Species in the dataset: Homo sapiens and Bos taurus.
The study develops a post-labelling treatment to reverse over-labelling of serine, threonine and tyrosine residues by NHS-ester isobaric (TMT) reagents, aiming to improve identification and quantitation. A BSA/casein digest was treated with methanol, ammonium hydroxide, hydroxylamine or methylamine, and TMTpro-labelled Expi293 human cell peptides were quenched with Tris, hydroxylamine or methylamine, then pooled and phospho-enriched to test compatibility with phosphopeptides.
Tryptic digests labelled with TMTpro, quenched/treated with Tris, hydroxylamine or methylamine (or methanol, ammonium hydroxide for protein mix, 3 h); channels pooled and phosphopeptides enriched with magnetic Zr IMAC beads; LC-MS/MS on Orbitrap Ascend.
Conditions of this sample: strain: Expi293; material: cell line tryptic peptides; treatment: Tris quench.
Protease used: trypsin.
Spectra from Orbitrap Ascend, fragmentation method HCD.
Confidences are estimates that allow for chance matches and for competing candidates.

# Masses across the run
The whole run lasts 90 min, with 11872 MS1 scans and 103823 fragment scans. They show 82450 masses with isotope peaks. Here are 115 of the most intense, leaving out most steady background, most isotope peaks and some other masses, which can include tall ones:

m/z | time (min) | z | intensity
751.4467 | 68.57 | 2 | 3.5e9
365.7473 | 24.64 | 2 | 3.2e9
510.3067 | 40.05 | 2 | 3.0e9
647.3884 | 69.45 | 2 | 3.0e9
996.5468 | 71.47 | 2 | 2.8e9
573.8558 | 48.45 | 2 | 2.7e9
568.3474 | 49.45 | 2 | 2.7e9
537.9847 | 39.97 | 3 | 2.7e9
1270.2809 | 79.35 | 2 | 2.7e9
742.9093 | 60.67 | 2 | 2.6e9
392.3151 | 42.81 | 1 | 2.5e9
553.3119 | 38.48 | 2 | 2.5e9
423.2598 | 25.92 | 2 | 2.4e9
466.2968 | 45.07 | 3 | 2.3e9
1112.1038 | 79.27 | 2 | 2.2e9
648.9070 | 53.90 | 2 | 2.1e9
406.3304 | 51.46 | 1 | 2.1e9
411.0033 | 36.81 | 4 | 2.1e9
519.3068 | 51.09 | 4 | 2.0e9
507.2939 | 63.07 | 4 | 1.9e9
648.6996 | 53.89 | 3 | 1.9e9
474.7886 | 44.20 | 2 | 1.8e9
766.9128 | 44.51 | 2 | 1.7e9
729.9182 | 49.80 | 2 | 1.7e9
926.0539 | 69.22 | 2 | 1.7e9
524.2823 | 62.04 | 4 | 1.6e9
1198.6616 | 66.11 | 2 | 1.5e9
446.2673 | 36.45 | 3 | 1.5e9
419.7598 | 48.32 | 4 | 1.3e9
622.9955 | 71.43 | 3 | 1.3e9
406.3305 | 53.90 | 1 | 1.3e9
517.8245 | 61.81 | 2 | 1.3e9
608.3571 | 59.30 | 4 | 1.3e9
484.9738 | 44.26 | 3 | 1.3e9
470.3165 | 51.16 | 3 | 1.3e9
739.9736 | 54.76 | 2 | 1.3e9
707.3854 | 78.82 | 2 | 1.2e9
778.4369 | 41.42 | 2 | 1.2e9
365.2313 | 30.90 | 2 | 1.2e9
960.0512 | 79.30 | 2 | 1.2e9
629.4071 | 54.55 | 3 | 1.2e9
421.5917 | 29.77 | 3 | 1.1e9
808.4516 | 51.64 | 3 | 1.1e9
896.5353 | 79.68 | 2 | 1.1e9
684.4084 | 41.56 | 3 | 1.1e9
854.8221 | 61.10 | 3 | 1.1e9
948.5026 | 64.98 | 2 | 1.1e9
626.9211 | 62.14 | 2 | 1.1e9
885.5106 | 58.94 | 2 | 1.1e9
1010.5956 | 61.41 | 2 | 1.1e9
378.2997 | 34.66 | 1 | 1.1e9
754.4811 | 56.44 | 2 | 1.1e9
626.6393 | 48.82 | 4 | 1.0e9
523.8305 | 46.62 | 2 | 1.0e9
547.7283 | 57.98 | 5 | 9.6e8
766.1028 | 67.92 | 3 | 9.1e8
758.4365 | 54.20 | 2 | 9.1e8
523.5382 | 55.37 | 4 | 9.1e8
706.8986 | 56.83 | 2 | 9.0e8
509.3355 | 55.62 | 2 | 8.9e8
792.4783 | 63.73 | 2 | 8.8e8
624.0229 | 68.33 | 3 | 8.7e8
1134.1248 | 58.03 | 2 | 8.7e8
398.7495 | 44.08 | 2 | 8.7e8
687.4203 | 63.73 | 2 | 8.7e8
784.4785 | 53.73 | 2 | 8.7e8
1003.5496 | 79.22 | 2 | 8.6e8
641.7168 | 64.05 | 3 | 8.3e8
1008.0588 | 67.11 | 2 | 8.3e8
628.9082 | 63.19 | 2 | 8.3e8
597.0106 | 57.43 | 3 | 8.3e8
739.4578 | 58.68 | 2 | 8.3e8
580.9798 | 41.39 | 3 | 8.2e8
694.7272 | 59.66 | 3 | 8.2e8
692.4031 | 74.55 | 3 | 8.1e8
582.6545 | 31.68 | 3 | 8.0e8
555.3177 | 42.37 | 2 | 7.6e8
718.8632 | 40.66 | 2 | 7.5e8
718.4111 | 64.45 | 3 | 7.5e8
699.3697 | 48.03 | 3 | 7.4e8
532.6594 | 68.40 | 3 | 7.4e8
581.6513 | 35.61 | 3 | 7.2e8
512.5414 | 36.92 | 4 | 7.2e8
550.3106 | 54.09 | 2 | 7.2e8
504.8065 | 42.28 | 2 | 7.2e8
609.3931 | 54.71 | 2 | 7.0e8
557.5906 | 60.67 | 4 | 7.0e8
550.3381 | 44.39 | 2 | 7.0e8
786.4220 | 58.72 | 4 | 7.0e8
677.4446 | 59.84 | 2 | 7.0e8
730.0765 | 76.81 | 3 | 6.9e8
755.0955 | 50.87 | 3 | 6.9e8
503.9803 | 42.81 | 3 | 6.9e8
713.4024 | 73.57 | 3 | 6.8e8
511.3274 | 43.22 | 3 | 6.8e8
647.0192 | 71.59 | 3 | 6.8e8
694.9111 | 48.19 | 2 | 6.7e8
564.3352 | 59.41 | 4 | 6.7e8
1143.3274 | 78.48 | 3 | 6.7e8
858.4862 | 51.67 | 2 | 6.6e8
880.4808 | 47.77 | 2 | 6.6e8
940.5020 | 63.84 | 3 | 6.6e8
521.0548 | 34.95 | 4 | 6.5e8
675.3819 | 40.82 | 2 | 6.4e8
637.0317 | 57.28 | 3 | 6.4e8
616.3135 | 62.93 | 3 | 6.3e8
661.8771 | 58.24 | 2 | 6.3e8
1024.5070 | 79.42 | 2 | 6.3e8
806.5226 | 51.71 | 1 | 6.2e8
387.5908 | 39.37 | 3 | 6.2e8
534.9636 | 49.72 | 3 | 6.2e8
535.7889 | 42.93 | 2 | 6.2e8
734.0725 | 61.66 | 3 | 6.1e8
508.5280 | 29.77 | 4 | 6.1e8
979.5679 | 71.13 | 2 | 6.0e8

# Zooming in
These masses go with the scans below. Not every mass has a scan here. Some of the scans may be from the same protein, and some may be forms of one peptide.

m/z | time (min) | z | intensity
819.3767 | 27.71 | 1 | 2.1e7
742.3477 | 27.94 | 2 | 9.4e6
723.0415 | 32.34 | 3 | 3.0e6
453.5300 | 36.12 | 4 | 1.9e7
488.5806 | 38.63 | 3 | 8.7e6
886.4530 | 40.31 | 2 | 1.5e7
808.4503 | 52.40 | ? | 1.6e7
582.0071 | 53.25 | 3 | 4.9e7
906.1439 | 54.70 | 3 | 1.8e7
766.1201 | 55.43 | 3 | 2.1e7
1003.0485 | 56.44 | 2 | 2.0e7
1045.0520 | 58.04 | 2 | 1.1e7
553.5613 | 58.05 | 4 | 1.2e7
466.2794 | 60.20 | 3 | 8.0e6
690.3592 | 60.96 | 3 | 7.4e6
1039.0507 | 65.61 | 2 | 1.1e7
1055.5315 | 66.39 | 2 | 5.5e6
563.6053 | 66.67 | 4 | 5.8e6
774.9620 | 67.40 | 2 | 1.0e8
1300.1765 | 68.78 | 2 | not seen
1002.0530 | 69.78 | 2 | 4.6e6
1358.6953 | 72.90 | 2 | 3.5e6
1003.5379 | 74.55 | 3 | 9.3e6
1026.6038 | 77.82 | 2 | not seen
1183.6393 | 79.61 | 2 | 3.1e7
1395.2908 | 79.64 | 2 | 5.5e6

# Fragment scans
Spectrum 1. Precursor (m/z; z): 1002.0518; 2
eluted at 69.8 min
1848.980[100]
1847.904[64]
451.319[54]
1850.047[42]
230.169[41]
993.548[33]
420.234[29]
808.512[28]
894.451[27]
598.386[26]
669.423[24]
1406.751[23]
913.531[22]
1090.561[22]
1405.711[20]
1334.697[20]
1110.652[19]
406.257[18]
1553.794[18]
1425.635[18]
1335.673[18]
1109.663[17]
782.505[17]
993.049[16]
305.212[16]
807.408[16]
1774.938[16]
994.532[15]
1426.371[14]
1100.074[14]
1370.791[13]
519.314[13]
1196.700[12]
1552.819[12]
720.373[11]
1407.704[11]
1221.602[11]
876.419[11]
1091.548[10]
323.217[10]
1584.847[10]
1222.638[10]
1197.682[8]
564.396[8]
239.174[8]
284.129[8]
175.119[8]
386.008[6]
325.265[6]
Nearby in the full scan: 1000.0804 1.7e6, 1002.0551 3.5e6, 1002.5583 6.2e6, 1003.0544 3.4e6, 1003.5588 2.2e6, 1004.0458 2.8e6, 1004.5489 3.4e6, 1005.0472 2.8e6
Best match: (tmtpro)-DVNSSSPVMLAFK(tmtpro) (confidence 99%)
Protein: Translin-associated protein X (TSNAX, Q99598)
Fragment ions:
tag ion	305.212
b1	420.234
y1	451.319
b2	519.314
y2	598.386
y3	669.423
b4	720.373
y4	782.505
b5	807.408
b6	894.451
parent-H2O++	993.049
parent-NH3++	993.548
b8	1090.561
y7	1109.663
y8	1196.700
b9	1221.602
b10	1334.697
y10	1370.791
b11	1405.711
b12	1552.819

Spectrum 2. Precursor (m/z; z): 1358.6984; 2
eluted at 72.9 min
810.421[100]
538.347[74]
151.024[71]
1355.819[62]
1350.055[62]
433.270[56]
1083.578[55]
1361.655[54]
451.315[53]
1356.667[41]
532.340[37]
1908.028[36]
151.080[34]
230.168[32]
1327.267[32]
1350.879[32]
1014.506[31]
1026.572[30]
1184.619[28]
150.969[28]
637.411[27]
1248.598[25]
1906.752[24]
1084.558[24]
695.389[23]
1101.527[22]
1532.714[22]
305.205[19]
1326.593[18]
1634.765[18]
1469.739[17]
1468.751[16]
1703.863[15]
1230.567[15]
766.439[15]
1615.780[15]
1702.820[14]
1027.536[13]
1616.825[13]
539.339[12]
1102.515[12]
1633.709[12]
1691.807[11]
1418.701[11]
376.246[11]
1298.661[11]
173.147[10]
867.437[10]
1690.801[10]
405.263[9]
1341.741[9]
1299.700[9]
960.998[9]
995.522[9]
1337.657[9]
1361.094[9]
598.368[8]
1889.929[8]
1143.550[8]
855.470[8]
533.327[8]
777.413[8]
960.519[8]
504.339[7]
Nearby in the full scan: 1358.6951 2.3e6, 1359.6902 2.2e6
Best match: (tmtpro)-QVYDGFSFIGNTGPYEVSK(tmtpro) (confidence 99%)
Protein: Translin-associated protein X (TSNAX, Q99598)
Fragment ions:
b1	433.270
y1	451.315
a2	504.339
b2	532.340
y2	538.347
y3	637.411
b3	695.389
y4	766.439
b4	810.421
b5	867.437
b6	1014.506
y6	1026.572
y7	1083.578
b7	1101.527
y8	1184.619
b8	1248.598
y9	1298.661
y10-H2O	1337.657
b10	1418.701
y11	1468.751
b12-H2O	1615.780
b13	1690.801
b13 isotope	1691.807
y15-NH3	1889.929

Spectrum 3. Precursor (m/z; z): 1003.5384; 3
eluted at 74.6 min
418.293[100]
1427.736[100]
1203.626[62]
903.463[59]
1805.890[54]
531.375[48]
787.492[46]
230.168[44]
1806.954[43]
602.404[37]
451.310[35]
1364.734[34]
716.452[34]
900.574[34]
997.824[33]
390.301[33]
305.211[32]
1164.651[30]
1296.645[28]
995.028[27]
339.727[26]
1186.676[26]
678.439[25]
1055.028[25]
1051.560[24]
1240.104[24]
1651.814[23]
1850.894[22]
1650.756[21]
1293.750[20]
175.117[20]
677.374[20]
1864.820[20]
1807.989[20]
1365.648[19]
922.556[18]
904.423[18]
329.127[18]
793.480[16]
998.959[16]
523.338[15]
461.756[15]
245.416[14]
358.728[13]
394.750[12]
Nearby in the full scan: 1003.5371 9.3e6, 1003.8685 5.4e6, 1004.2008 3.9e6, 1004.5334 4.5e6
Best match: (tmtpro)-IIANALSSEPAC(cam)LAEIEEDK(tmtpro)AR (confidence 99%)
Protein: DNA-dependent protein kinase catalytic subunit (PRKDC, P78527)
Fragment ions:
y1	175.117
tag ion	305.211
int PAC(cam)	329.127
y3++	339.727
a1	390.301
b1	418.293
y5++	461.756
b2	531.375
b3	602.404
int EDK(tmtpro)	677.374
y3	678.439
b4	716.452
b5	787.492
y4	793.480
b6	900.574
y13++	903.463
y6	1051.560
y16++	1055.028
y7	1164.651
b9-NH3	1186.676
y9	1364.734
y13	1805.890

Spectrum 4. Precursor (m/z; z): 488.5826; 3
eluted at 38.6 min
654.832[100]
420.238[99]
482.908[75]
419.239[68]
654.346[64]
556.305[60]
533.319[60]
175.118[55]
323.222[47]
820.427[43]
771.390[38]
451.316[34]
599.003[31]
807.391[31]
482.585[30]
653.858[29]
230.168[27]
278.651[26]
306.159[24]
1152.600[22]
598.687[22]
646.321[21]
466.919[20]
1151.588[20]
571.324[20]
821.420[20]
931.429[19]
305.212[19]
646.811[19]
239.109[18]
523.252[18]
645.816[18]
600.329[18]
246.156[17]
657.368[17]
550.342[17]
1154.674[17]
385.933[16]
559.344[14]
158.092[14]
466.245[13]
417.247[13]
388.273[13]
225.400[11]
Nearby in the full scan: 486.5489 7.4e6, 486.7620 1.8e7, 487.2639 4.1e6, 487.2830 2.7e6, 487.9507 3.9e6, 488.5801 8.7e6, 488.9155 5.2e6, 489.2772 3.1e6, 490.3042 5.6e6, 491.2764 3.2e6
Best match: (tmtpro)-DLC(cam)NTHLMR (confidence 99%)
Protein: DNA-dependent protein kinase catalytic subunit (PRKDC, P78527)
Fragment ions:
y1-NH3	158.092
y1	175.118
y4++	278.651
tag ion	305.212
y2	306.159
y3	419.239
b1	420.238
parent-H2O+++	482.585
parent-NH3+++	482.908
b6++	523.252
b2	533.319
y4	556.305
y6	771.390
b4	807.391
y7	931.429

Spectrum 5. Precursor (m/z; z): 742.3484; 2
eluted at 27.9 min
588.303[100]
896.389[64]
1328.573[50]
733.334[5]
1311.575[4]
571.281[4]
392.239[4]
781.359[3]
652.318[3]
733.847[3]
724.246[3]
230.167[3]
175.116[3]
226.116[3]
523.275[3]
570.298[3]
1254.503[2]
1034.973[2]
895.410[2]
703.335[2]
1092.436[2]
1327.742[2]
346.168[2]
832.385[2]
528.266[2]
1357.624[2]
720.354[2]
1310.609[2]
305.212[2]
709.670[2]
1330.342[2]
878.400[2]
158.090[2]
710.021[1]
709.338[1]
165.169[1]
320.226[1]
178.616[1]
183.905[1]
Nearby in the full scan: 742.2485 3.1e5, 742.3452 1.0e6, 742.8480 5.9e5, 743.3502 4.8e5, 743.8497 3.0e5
Best match: (tmtpro)-SMEEDPQTSR (confidence 99%)
Protein: DNA-dependent protein kinase catalytic subunit (PRKDC, P78527)
Fragment ions:
y1-NH3	158.090
y1	175.116
int PQ	226.116
tag ion	305.212
y3-NH3	346.168
b1	392.239
b2	523.275
y5-H2O	570.298
y5-NH3	571.281
y5	588.303
b3	652.318
y6	703.335
parent-H2O++	733.334
parent-NH3++	733.847
b4	781.359
y7	832.385
b5	896.389
y9	1092.436

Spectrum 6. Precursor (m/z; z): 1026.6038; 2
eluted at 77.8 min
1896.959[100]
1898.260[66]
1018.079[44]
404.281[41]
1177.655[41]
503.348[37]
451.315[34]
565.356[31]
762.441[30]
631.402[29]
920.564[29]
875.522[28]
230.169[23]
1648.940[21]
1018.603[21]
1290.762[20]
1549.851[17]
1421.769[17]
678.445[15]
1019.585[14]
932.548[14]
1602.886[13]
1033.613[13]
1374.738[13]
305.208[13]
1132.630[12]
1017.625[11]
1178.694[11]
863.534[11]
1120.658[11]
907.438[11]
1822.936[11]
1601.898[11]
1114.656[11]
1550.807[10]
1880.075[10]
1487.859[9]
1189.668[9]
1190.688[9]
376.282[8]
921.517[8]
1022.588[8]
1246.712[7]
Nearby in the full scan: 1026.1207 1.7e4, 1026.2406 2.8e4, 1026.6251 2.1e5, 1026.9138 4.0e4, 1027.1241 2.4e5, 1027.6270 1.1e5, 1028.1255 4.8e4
Best match: (tmtpro)-VVQMLGSLGGQINK(tmtpro) (confidence 99%)
Protein: DNA-dependent protein kinase catalytic subunit (PRKDC, P78527)
Fragment ions:
a1	376.282
b1	404.281
y1	451.315
b2	503.348
y2	565.356
b3	631.402
y3	678.445
b4	762.441
y5	863.534
b5	875.522
y6	920.564
b6	932.548
parent-H2O++	1017.625
parent-NH3++	1018.079
b7	1019.585
y7	1033.613
b8-H2O	1114.656
y8	1120.658
b9	1189.668
b10	1246.712
y10	1290.762
b11	1374.738
b12	1487.859
y12	1549.851
b13	1601.898
y13	1648.940

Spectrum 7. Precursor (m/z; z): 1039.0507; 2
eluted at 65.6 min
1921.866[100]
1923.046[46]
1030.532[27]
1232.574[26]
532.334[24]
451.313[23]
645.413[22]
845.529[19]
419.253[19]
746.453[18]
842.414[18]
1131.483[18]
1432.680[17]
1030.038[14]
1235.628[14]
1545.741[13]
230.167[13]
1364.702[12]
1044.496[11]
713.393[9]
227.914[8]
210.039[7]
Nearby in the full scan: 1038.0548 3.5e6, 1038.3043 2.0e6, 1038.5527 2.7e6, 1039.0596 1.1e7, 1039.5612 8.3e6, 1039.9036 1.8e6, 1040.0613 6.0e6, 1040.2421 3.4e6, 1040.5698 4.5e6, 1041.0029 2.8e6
Best match: (tmtpro)-NLLTVTSSDEMMK(tmtpro) (confidence 99%)
Protein: DNA-dependent protein kinase catalytic subunit (PRKDC, P78527)
Fragment ions:
b1	419.253
y1	451.313
b2	532.334
b3	645.413
y3	713.393
b4	746.453
b5	845.529
parent-H2O++	1030.038
parent-NH3++	1030.532
y6	1044.496
y8	1232.574
b10	1364.702
y10	1432.680
y11	1545.741

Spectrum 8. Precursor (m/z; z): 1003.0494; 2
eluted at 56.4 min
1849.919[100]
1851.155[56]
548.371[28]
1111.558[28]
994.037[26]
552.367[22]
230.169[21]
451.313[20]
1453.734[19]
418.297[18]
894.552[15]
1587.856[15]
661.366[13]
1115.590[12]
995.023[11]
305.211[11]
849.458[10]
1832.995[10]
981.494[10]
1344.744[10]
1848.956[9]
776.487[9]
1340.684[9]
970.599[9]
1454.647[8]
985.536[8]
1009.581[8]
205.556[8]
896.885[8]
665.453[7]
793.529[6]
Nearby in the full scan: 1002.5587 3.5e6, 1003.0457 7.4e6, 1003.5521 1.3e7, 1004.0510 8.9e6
Best match: (tmtpro)-LNESTFDTQITK(tmtpro) (confidence 99%)
Protein: DNA-dependent protein kinase catalytic subunit (PRKDC, P78527)
Fragment ions:
tag ion	305.211
b1	418.297
y1	451.313
y2	552.367
y3	665.453
y4-NH3	776.487
b5	849.458
y5	894.552
parent-H2O++	994.037
y6	1009.581
b7	1111.558
b9	1340.684
y9	1344.744
b10	1453.734

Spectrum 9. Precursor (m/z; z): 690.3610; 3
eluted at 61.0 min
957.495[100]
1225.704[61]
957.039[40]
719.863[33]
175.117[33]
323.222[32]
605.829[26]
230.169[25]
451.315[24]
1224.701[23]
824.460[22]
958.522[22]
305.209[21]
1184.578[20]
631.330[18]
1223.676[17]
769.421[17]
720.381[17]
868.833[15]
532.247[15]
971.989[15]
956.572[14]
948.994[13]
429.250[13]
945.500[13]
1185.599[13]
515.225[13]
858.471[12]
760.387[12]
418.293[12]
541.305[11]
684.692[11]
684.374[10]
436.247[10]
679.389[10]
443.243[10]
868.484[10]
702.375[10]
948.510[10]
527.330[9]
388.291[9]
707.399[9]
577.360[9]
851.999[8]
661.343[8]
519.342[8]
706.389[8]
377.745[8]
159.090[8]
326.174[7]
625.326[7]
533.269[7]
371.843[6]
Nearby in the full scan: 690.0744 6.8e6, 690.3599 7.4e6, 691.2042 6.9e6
Best match: (tmtpro)-RYNFPVEVEVPMER (confidence 90%)
Protein: DNA-dependent protein kinase catalytic subunit (PRKDC, P78527)
Fragment ions:
y1	175.117
tag ion	305.209
b4++	443.243
y4-NH3	515.225
y4	532.247
b6++	541.305
b7++	605.829
y5	631.330
parent-H2O+++	684.374
parent-NH3+++	684.692
b10++	769.421
y10	1184.578

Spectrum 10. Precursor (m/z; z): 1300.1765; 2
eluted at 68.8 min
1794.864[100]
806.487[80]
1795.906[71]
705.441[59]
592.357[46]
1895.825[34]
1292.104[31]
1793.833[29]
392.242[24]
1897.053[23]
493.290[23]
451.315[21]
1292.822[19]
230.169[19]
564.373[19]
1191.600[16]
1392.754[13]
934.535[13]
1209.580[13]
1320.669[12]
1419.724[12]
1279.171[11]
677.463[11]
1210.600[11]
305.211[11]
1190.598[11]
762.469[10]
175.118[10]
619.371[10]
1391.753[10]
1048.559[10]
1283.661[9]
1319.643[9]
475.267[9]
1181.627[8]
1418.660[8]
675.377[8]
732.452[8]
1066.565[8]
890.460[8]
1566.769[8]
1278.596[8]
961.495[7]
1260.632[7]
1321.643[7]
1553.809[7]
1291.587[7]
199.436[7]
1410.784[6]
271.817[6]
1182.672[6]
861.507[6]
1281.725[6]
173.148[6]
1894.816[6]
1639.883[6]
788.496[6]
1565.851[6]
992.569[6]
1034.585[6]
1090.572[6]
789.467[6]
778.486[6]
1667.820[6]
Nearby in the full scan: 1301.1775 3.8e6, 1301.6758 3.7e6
Best match: (tmtpro)-STVLTPMFVETQASQGTLQTR (confidence 70%); (tmtpro)-STVLTPMFVETQASQSTLQAR (confidence 30%)
Different peptides fit this precursor.
Protein: DNA-dependent protein kinase catalytic subunit (PRKDC, P78527), if the peptide is right
Fragment ions, taking the likeliest candidate:
y1	175.118
tag ion	305.211
b1	392.242
b2	493.290
b3	592.357
y6	675.377
b4	705.441
b5	806.487
y8	890.460
y9	961.495
b7	1034.585
y11	1190.598
y12	1319.643
b10-H2O	1391.753
b10-H2O isotope	1392.754

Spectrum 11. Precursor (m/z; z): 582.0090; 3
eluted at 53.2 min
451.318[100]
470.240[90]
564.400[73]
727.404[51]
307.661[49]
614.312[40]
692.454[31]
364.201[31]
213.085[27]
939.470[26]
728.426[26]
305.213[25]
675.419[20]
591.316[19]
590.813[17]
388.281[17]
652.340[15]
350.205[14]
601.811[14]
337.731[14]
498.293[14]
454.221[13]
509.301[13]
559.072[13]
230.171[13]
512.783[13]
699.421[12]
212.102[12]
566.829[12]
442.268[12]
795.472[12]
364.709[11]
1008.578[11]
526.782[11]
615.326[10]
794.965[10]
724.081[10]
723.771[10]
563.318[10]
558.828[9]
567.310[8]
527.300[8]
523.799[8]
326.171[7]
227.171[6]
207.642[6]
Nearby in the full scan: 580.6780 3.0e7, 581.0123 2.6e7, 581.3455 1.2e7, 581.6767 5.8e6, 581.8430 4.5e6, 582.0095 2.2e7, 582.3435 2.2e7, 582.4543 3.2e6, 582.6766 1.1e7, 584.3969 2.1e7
Best match: (tmtpro)-HGDLPDIQIK(tmtpro) (confidence 99%)
Protein: DNA-dependent protein kinase catalytic subunit (PRKDC, P78527)
Fragment ions:
int PD	213.085
tag ion	305.213
b3++	307.661
b4++	364.201
b1	442.268
y1	451.318
int PDIQ	454.221
b6++	470.240
b7++	526.782
y2	564.400
int PDIQI	567.310
b8++	590.813
b8++ isotope	591.316
b3	614.312
y3-NH3	675.419
y3	692.454
b4	727.404
b6	939.470

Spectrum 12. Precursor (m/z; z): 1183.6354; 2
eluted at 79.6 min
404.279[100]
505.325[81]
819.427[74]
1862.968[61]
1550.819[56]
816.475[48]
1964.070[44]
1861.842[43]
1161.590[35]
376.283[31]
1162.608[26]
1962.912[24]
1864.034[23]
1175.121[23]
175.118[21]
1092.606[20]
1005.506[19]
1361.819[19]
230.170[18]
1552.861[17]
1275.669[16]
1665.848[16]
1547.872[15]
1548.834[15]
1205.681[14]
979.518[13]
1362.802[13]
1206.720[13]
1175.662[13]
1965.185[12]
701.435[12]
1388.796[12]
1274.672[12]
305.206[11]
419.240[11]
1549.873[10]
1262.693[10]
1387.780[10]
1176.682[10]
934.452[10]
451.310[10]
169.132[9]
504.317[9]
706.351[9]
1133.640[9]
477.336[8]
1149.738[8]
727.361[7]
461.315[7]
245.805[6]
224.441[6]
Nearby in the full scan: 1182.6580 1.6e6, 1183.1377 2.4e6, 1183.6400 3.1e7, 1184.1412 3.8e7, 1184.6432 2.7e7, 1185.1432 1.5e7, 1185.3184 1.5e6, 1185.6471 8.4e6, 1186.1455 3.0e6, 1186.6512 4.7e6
Best match: (tmtpro)-VTPVDYLLGVADLTGELMR (confidence 99%)
Protein: Translin-associated protein X (TSNAX, Q99598)
Fragment ions:
y1	175.118
a1	376.283
b1	404.279
y3	419.240
a2	477.336
b2	505.325
y6	706.351
b5	816.475
y7	819.427
y8	934.452
y9	1005.506
b7	1092.606
y11	1161.590
parent-NH3++	1175.121
y12	1274.672
y12 isotope	1275.669
b10	1361.819
y13	1387.780
b12	1547.872
y14	1550.819
y15	1665.848

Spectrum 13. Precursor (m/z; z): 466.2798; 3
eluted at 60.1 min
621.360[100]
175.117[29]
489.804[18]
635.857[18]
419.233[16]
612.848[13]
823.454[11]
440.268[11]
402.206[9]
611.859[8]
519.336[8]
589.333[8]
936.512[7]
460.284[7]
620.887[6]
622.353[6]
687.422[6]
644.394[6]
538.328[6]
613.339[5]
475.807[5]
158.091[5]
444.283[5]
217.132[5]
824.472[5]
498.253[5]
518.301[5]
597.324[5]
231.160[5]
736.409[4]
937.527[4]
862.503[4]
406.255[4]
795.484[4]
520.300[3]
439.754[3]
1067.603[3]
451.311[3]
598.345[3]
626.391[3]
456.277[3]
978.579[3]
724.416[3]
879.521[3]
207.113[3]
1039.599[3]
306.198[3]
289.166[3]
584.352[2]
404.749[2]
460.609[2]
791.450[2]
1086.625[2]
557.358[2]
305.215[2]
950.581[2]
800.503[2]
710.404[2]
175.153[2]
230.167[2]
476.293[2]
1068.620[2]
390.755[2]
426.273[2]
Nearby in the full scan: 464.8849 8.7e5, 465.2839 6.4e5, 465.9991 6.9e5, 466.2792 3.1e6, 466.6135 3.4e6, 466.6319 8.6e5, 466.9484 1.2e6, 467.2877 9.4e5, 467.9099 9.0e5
Best match: (tmtpro)-RLSFAVPFR (confidence 99%)
Protein: DNA-dependent protein kinase catalytic subunit (PRKDC, P78527)
Fragment ions:
y1-NH3	158.091
y1	175.117
b1++	231.160
y3-NH3	402.206
b4++	404.749
y3	419.233
b5++	440.268
parent-H2O+++	460.284
parent-NH3+++	460.609
b6++	489.804
y4	518.301
b7++	538.328
b2-NH3	557.358
y5	589.333
b8++	611.859
b3-NH3	644.394
y6	736.409
b4-NH3	791.450
y7	823.454
b5-NH3	862.503
b5	879.521
y8	936.512
b6	978.579

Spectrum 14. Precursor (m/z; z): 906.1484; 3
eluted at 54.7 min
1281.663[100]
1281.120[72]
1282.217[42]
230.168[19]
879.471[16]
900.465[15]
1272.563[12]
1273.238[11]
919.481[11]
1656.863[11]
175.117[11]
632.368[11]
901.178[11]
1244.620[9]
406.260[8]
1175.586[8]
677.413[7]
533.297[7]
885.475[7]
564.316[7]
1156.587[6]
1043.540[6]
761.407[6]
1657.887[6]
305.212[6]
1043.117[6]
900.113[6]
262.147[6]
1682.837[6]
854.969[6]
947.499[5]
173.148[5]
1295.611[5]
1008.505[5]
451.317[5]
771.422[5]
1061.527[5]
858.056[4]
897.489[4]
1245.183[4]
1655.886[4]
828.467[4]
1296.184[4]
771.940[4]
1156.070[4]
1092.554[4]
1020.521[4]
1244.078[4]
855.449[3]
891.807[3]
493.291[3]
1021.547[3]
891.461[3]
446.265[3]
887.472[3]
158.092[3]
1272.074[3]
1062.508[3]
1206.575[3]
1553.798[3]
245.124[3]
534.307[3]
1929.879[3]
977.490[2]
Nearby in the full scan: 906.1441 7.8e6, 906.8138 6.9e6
Best match: (tmtpro)-TSALSDETK(tmtpro)NNWEVSALSR (confidence 99%)
Protein: DNA-dependent protein kinase catalytic subunit (PRKDC, P78527)
Fragment ions:
y1-NH3	158.092
y1	175.117
y2-NH3	245.124
y2	262.147
tag ion	305.212
b1	406.260
y4	446.265
b2	493.291
y5	533.297
b3	564.316
y6	632.368
b4	677.413
y7	761.407
b9++	771.422
b10++	828.467
y12++	854.969
b6	879.471
b11++	885.475
parent-NH3+++	900.465
y13++	919.481
y8	947.499
b7	1008.505
y15++	1020.521
y9-H2O	1043.540
y9	1061.527
b14++	1092.554
y18++	1156.070
y10	1175.586
b10	1655.886

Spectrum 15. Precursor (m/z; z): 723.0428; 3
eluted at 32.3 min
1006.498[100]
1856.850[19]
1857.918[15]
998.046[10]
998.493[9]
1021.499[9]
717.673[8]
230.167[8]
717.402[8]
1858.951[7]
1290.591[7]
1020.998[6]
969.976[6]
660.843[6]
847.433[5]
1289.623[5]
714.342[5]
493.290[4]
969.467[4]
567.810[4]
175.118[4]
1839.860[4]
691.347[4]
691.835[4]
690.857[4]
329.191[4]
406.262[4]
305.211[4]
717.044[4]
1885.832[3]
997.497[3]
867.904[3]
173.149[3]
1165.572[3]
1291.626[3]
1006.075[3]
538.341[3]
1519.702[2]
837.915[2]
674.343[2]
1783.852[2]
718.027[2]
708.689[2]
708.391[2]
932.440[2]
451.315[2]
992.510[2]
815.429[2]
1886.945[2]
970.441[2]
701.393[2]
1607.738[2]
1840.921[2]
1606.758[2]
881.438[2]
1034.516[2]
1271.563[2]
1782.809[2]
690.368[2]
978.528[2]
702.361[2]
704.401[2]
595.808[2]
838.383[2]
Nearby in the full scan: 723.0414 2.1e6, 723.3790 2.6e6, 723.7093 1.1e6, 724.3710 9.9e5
Best match: (tmtpro)-TSPQEGERYNYSK(tmtpro) (confidence 90%)
Protein: DNA-dependent protein kinase catalytic subunit (PRKDC, P78527)
Fragment ions:
tag ion	305.211
b1	406.262
y1	451.315
b2	493.290
y2	538.341
y6++	567.810
y8++	660.843
parent-H2O+++	717.044
y11++	837.915
b5	847.433
y12++	881.438
y5	978.528

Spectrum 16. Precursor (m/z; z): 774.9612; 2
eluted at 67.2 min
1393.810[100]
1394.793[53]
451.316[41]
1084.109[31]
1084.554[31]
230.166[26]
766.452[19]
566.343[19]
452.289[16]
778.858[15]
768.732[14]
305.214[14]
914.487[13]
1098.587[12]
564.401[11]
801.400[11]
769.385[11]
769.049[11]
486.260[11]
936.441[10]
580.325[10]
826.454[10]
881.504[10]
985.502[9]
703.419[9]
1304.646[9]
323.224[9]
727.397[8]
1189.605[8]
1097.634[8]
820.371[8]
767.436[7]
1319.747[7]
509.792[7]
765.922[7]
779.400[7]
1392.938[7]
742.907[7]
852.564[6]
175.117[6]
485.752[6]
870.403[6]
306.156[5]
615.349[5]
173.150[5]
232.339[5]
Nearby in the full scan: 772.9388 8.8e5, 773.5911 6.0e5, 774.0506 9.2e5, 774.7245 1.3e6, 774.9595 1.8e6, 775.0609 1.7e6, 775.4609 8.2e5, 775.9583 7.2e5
Best match: (tmtpro)-FYGELALK(tmtpro) (confidence 98%)
Protein: DNA-dependent protein kinase catalytic subunit (PRKDC, P78527)
Fragment ions:
tag ion	305.214
y1	451.316
b1	452.289
y2	564.401
b2	615.349
parent-NH3++	766.452
b4	801.400
b5	914.487
y7	1097.634
b7	1098.587

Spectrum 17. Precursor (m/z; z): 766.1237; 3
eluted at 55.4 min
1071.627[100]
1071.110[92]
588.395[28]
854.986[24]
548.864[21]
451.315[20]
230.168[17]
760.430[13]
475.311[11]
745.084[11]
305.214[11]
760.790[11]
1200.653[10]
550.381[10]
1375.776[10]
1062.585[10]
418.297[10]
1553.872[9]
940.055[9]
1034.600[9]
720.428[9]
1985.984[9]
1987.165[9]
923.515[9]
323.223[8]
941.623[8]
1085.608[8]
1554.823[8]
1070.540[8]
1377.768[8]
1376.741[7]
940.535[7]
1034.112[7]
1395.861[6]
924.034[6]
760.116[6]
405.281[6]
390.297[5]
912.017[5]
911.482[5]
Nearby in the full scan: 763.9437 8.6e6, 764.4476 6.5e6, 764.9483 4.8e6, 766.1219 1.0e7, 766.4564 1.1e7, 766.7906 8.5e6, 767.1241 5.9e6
Best match: (tmtpro)-LGLPGDEVDNK(tmtpro)VK(tmtpro) (confidence 99%)
Protein: DNA-dependent protein kinase catalytic subunit (PRKDC, P78527)
Fragment ions:
a1	390.297
b1	418.297
y1	451.315
b2	475.311
y4++	548.864
y2	550.381
b3	588.395
y7++	720.428
parent-H2O+++	760.116
parent-NH3+++	760.430
y10++	854.986
b12++	923.515
y12++	940.055
b8	1085.608
b9	1200.653

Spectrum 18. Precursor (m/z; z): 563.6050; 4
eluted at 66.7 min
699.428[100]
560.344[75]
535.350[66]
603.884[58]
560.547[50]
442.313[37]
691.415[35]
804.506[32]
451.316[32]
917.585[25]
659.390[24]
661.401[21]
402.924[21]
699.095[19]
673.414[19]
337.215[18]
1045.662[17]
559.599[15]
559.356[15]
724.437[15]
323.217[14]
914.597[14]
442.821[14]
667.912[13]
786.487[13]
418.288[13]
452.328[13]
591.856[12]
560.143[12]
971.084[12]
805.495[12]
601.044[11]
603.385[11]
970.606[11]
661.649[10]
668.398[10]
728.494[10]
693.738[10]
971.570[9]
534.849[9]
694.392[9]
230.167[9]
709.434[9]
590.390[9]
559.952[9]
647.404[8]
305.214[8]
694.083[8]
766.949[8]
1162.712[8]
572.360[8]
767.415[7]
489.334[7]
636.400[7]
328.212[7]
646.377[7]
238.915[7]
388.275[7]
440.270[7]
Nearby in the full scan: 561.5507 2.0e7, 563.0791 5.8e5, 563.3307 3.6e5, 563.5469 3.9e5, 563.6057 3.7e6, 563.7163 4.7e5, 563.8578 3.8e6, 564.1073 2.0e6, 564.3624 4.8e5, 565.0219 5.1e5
Best match: (tmtpro)-LATTILQHWK(tmtpro)K(tmtpro) (confidence 99%)
Protein: DNA-dependent protein kinase catalytic subunit (PRKDC, P78527)
Fragment ions:
tag ion	305.214
y4+++	402.924
y2++	442.313
y1	451.316
b2	489.334
y3++	535.350
parent-NH3++++	559.356
b3	590.390
b8++	591.856
b10+++	601.044
y4++	603.884
y5-NH3++	659.390
y5++	667.912
b4-H2O	673.414
b5	804.506
b6	917.585
b7	1045.662

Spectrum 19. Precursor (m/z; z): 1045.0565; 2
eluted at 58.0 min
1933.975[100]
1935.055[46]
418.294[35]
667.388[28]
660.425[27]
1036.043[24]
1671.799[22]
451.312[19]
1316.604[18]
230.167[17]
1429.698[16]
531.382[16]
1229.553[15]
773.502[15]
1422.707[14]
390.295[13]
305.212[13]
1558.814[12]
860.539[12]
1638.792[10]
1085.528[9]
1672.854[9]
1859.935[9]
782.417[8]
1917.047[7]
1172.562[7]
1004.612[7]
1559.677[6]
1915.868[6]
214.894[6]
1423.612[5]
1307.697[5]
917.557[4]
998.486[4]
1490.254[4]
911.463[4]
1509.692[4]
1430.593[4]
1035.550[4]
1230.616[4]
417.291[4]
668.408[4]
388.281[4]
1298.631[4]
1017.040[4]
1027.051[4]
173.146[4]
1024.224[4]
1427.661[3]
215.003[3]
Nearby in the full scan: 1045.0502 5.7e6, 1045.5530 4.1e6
Best match: (tmtpro)-ILELSGSSSEDSEK(tmtpro) (confidence 99%)
Protein: DNA-dependent protein kinase catalytic subunit (PRKDC, P78527)
Fragment ions:
tag ion	305.212
a1	390.295
b1	418.294
y1	451.312
b2	531.382
b3	660.425
y3	667.388
b4	773.502
y4	782.417
b5	860.539
y5	911.463
b6	917.557
y6	998.486
b7	1004.612
parent-H2O++	1036.043
y7	1085.528
y8	1172.562
y9	1229.553
b10	1307.697
y10	1316.604
b11	1422.707
y11	1429.698
b13	1638.792
y13	1671.799

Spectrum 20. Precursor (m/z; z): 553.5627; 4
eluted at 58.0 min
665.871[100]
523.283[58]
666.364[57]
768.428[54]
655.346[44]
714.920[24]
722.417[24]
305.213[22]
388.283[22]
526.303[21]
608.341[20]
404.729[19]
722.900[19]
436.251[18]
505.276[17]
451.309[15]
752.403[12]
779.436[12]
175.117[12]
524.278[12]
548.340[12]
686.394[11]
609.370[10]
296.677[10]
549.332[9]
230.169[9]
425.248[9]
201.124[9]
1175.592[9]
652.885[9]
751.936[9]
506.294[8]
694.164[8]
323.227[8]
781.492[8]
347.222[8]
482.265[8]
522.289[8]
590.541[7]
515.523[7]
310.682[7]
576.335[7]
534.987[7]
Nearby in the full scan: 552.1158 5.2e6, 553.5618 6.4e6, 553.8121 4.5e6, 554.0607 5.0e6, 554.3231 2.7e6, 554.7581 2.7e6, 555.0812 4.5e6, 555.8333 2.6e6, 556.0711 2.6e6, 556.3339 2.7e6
Best match: (tmtpro)-MSPYK(tmtpro)DILETHLR (confidence 99%)
Protein: DNA-dependent protein kinase catalytic subunit (PRKDC, P78527)
Fragment ions:
y1	175.117
tag ion	305.213
b1	436.251
b2-H2O	505.276
b2	523.283
y4	526.303
y5	655.346
b6++	665.871
y9++	714.920
y6	768.428

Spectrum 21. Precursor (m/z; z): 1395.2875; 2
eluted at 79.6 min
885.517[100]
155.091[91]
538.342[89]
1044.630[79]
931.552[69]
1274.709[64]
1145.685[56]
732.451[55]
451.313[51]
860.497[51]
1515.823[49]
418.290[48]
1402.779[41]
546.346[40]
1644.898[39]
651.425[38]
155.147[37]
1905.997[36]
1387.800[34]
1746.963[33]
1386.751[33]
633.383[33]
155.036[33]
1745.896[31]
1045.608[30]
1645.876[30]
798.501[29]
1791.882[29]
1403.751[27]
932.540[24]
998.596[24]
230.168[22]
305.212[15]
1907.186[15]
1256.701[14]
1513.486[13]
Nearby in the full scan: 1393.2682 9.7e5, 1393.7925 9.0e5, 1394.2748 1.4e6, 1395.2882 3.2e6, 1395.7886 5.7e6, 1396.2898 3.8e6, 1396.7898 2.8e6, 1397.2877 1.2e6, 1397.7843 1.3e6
Best match: (tmtpro)-LQSVQALTEIQEFISFISK(tmtpro) (confidence 95%)
Protein: DNA-dependent protein kinase catalytic subunit (PRKDC, P78527)
Fragment ions:
tag ion	305.212
b1	418.290
y1	451.313
y2	538.342
b2	546.346
b3	633.383
y3	651.425
b4	732.451
y4	798.501
b5	860.497
y5	885.517
b6	931.552
y6	998.596
b7	1044.630
b8	1145.685
b9-H2O	1256.701
b9	1274.709
parent-NH3++	1386.751
b10	1387.800
y9	1402.779
b12	1644.898

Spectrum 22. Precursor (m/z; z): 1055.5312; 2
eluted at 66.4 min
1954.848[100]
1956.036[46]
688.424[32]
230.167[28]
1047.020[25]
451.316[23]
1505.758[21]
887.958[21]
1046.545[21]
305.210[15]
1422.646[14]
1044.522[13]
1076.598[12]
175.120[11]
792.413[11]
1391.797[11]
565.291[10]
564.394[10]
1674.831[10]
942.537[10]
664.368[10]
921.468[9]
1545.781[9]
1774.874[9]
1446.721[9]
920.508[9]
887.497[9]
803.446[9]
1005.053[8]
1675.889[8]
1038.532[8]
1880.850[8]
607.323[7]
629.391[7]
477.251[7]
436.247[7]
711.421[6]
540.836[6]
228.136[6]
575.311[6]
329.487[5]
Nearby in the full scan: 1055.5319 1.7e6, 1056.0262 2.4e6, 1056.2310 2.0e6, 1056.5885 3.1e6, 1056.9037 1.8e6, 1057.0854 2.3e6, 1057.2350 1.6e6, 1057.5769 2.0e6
Best match: (tmtpro)-MEVQEQEEDISSLIR (confidence 99%)
Protein: DNA-dependent protein kinase catalytic subunit (PRKDC, P78527)
Fragment ions:
y1	175.120
b1	436.247
b2	565.291
b3	664.368
y6	688.424
b4	792.413
y7	803.446
b5	921.468
y9-NH3	1044.522
parent-H2O++	1046.545
parent-NH3++	1047.020
b9	1422.646
y12	1446.721
y13	1545.781
y14	1674.831

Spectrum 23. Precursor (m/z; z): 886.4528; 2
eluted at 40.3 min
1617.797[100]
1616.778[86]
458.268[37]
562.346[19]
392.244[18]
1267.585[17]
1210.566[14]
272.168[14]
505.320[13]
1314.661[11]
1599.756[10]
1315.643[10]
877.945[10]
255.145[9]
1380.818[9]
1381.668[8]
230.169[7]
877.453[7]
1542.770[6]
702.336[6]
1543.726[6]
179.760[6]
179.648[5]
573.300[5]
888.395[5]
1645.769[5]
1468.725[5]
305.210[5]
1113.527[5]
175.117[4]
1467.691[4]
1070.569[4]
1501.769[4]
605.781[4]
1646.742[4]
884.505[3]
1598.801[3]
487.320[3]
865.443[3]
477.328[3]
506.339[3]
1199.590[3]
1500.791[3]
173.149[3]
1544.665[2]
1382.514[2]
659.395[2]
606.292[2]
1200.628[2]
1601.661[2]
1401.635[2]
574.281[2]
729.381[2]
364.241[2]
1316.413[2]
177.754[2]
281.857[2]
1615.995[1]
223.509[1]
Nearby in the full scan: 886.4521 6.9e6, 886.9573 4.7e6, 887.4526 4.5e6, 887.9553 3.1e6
Best match: (tmtpro)-SLGPPQGEEDSVPR (confidence 99%)
Protein: DNA-dependent protein kinase catalytic subunit (PRKDC, P78527)
Fragment ions:
y1	175.117
y2-NH3	255.145
y2	272.168
tag ion	305.210
a1	364.241
b1	392.244
y4	458.268
a2	477.328
b2-H2O	487.320
b2	505.320
b3	562.346
y5	573.300
y11++	605.781
b4	659.395
y6	702.336
parent-H2O++	877.453
parent-NH3++	877.945
b6	884.505
y8	888.395
b8	1070.569
y10	1113.527
b9	1199.590
y11	1210.566
y12	1267.585
b10	1314.661

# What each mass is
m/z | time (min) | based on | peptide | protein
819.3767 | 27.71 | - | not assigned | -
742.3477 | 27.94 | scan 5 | (tmtpro)-SMEEDPQTSR | PRKDC
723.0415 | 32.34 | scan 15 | (tmtpro)-TSPQEGERYNYSK(tmtpro) | PRKDC
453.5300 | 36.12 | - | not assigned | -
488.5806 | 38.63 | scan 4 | (tmtpro)-DLC(cam)NTHLMR | PRKDC
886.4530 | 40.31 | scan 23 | (tmtpro)-SLGPPQGEEDSVPR | PRKDC
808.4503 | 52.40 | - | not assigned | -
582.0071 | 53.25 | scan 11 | (tmtpro)-HGDLPDIQIK(tmtpro) | PRKDC
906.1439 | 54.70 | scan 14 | (tmtpro)-TSALSDETK(tmtpro)NNWEVSALSR | PRKDC
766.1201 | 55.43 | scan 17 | (tmtpro)-LGLPGDEVDNK(tmtpro)VK(tmtpro) | PRKDC
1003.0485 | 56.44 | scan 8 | (tmtpro)-LNESTFDTQITK(tmtpro) | PRKDC
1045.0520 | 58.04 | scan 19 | (tmtpro)-ILELSGSSSEDSEK(tmtpro) | PRKDC
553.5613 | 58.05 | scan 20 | (tmtpro)-MSPYK(tmtpro)DILETHLR | PRKDC
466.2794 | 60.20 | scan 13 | (tmtpro)-RLSFAVPFR | PRKDC
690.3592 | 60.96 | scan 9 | (tmtpro)-RYNFPVEVEVPMER | PRKDC
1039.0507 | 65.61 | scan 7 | (tmtpro)-NLLTVTSSDEMMK(tmtpro) | PRKDC
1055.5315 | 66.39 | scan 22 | (tmtpro)-MEVQEQEEDISSLIR | PRKDC
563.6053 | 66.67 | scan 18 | (tmtpro)-LATTILQHWK(tmtpro)K(tmtpro) | PRKDC
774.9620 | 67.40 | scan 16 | (tmtpro)-FYGELALK(tmtpro) | PRKDC
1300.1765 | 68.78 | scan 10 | (tmtpro)-STVLTPMFVETQASQGTLQTR (uncertain) | PRKDC, if the peptide is right
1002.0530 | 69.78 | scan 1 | (tmtpro)-DVNSSSPVMLAFK(tmtpro) | TSNAX
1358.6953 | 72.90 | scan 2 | (tmtpro)-QVYDGFSFIGNTGPYEVSK(tmtpro) | TSNAX
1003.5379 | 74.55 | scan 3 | (tmtpro)-IIANALSSEPAC(cam)LAEIEEDK(tmtpro)AR | PRKDC
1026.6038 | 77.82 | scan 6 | (tmtpro)-VVQMLGSLGGQINK(tmtpro) | PRKDC
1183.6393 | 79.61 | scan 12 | (tmtpro)-VTPVDYLLGVADLTGELMR | TSNAX
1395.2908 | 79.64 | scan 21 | (tmtpro)-LQSVQALTEIQEFISFISK(tmtpro) | PRKDC

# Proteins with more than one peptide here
- Scans 1, 2 and 12: 3 peptides of Translin-associated protein X (TSNAX, Q99598). These scans cover residues 28-40, 182-200 and 223-241 of its 290 residues.
- Scans 3, 4, 5, 6, 7, 8, 9, 11, 13, 14, 15, 16, 17, 18, 19, 20, 21, 22 and 23: 19 peptides of DNA-dependent protein kinase catalytic subunit (PRKDC, P78527). These scans cover residues 156-163, 237-246, 802-820, 855-881, 891-899, 1322-1334, 1362-1370, 1408-1420, 1618-1628, 1858-1869, 1987-2000, 2107-2120, 2705-2717, 2777-2786, 3129-3147, 3218-3232, 3336-3357 and 3359-3372 of its 4128 residues. Scan 10 may belong here too.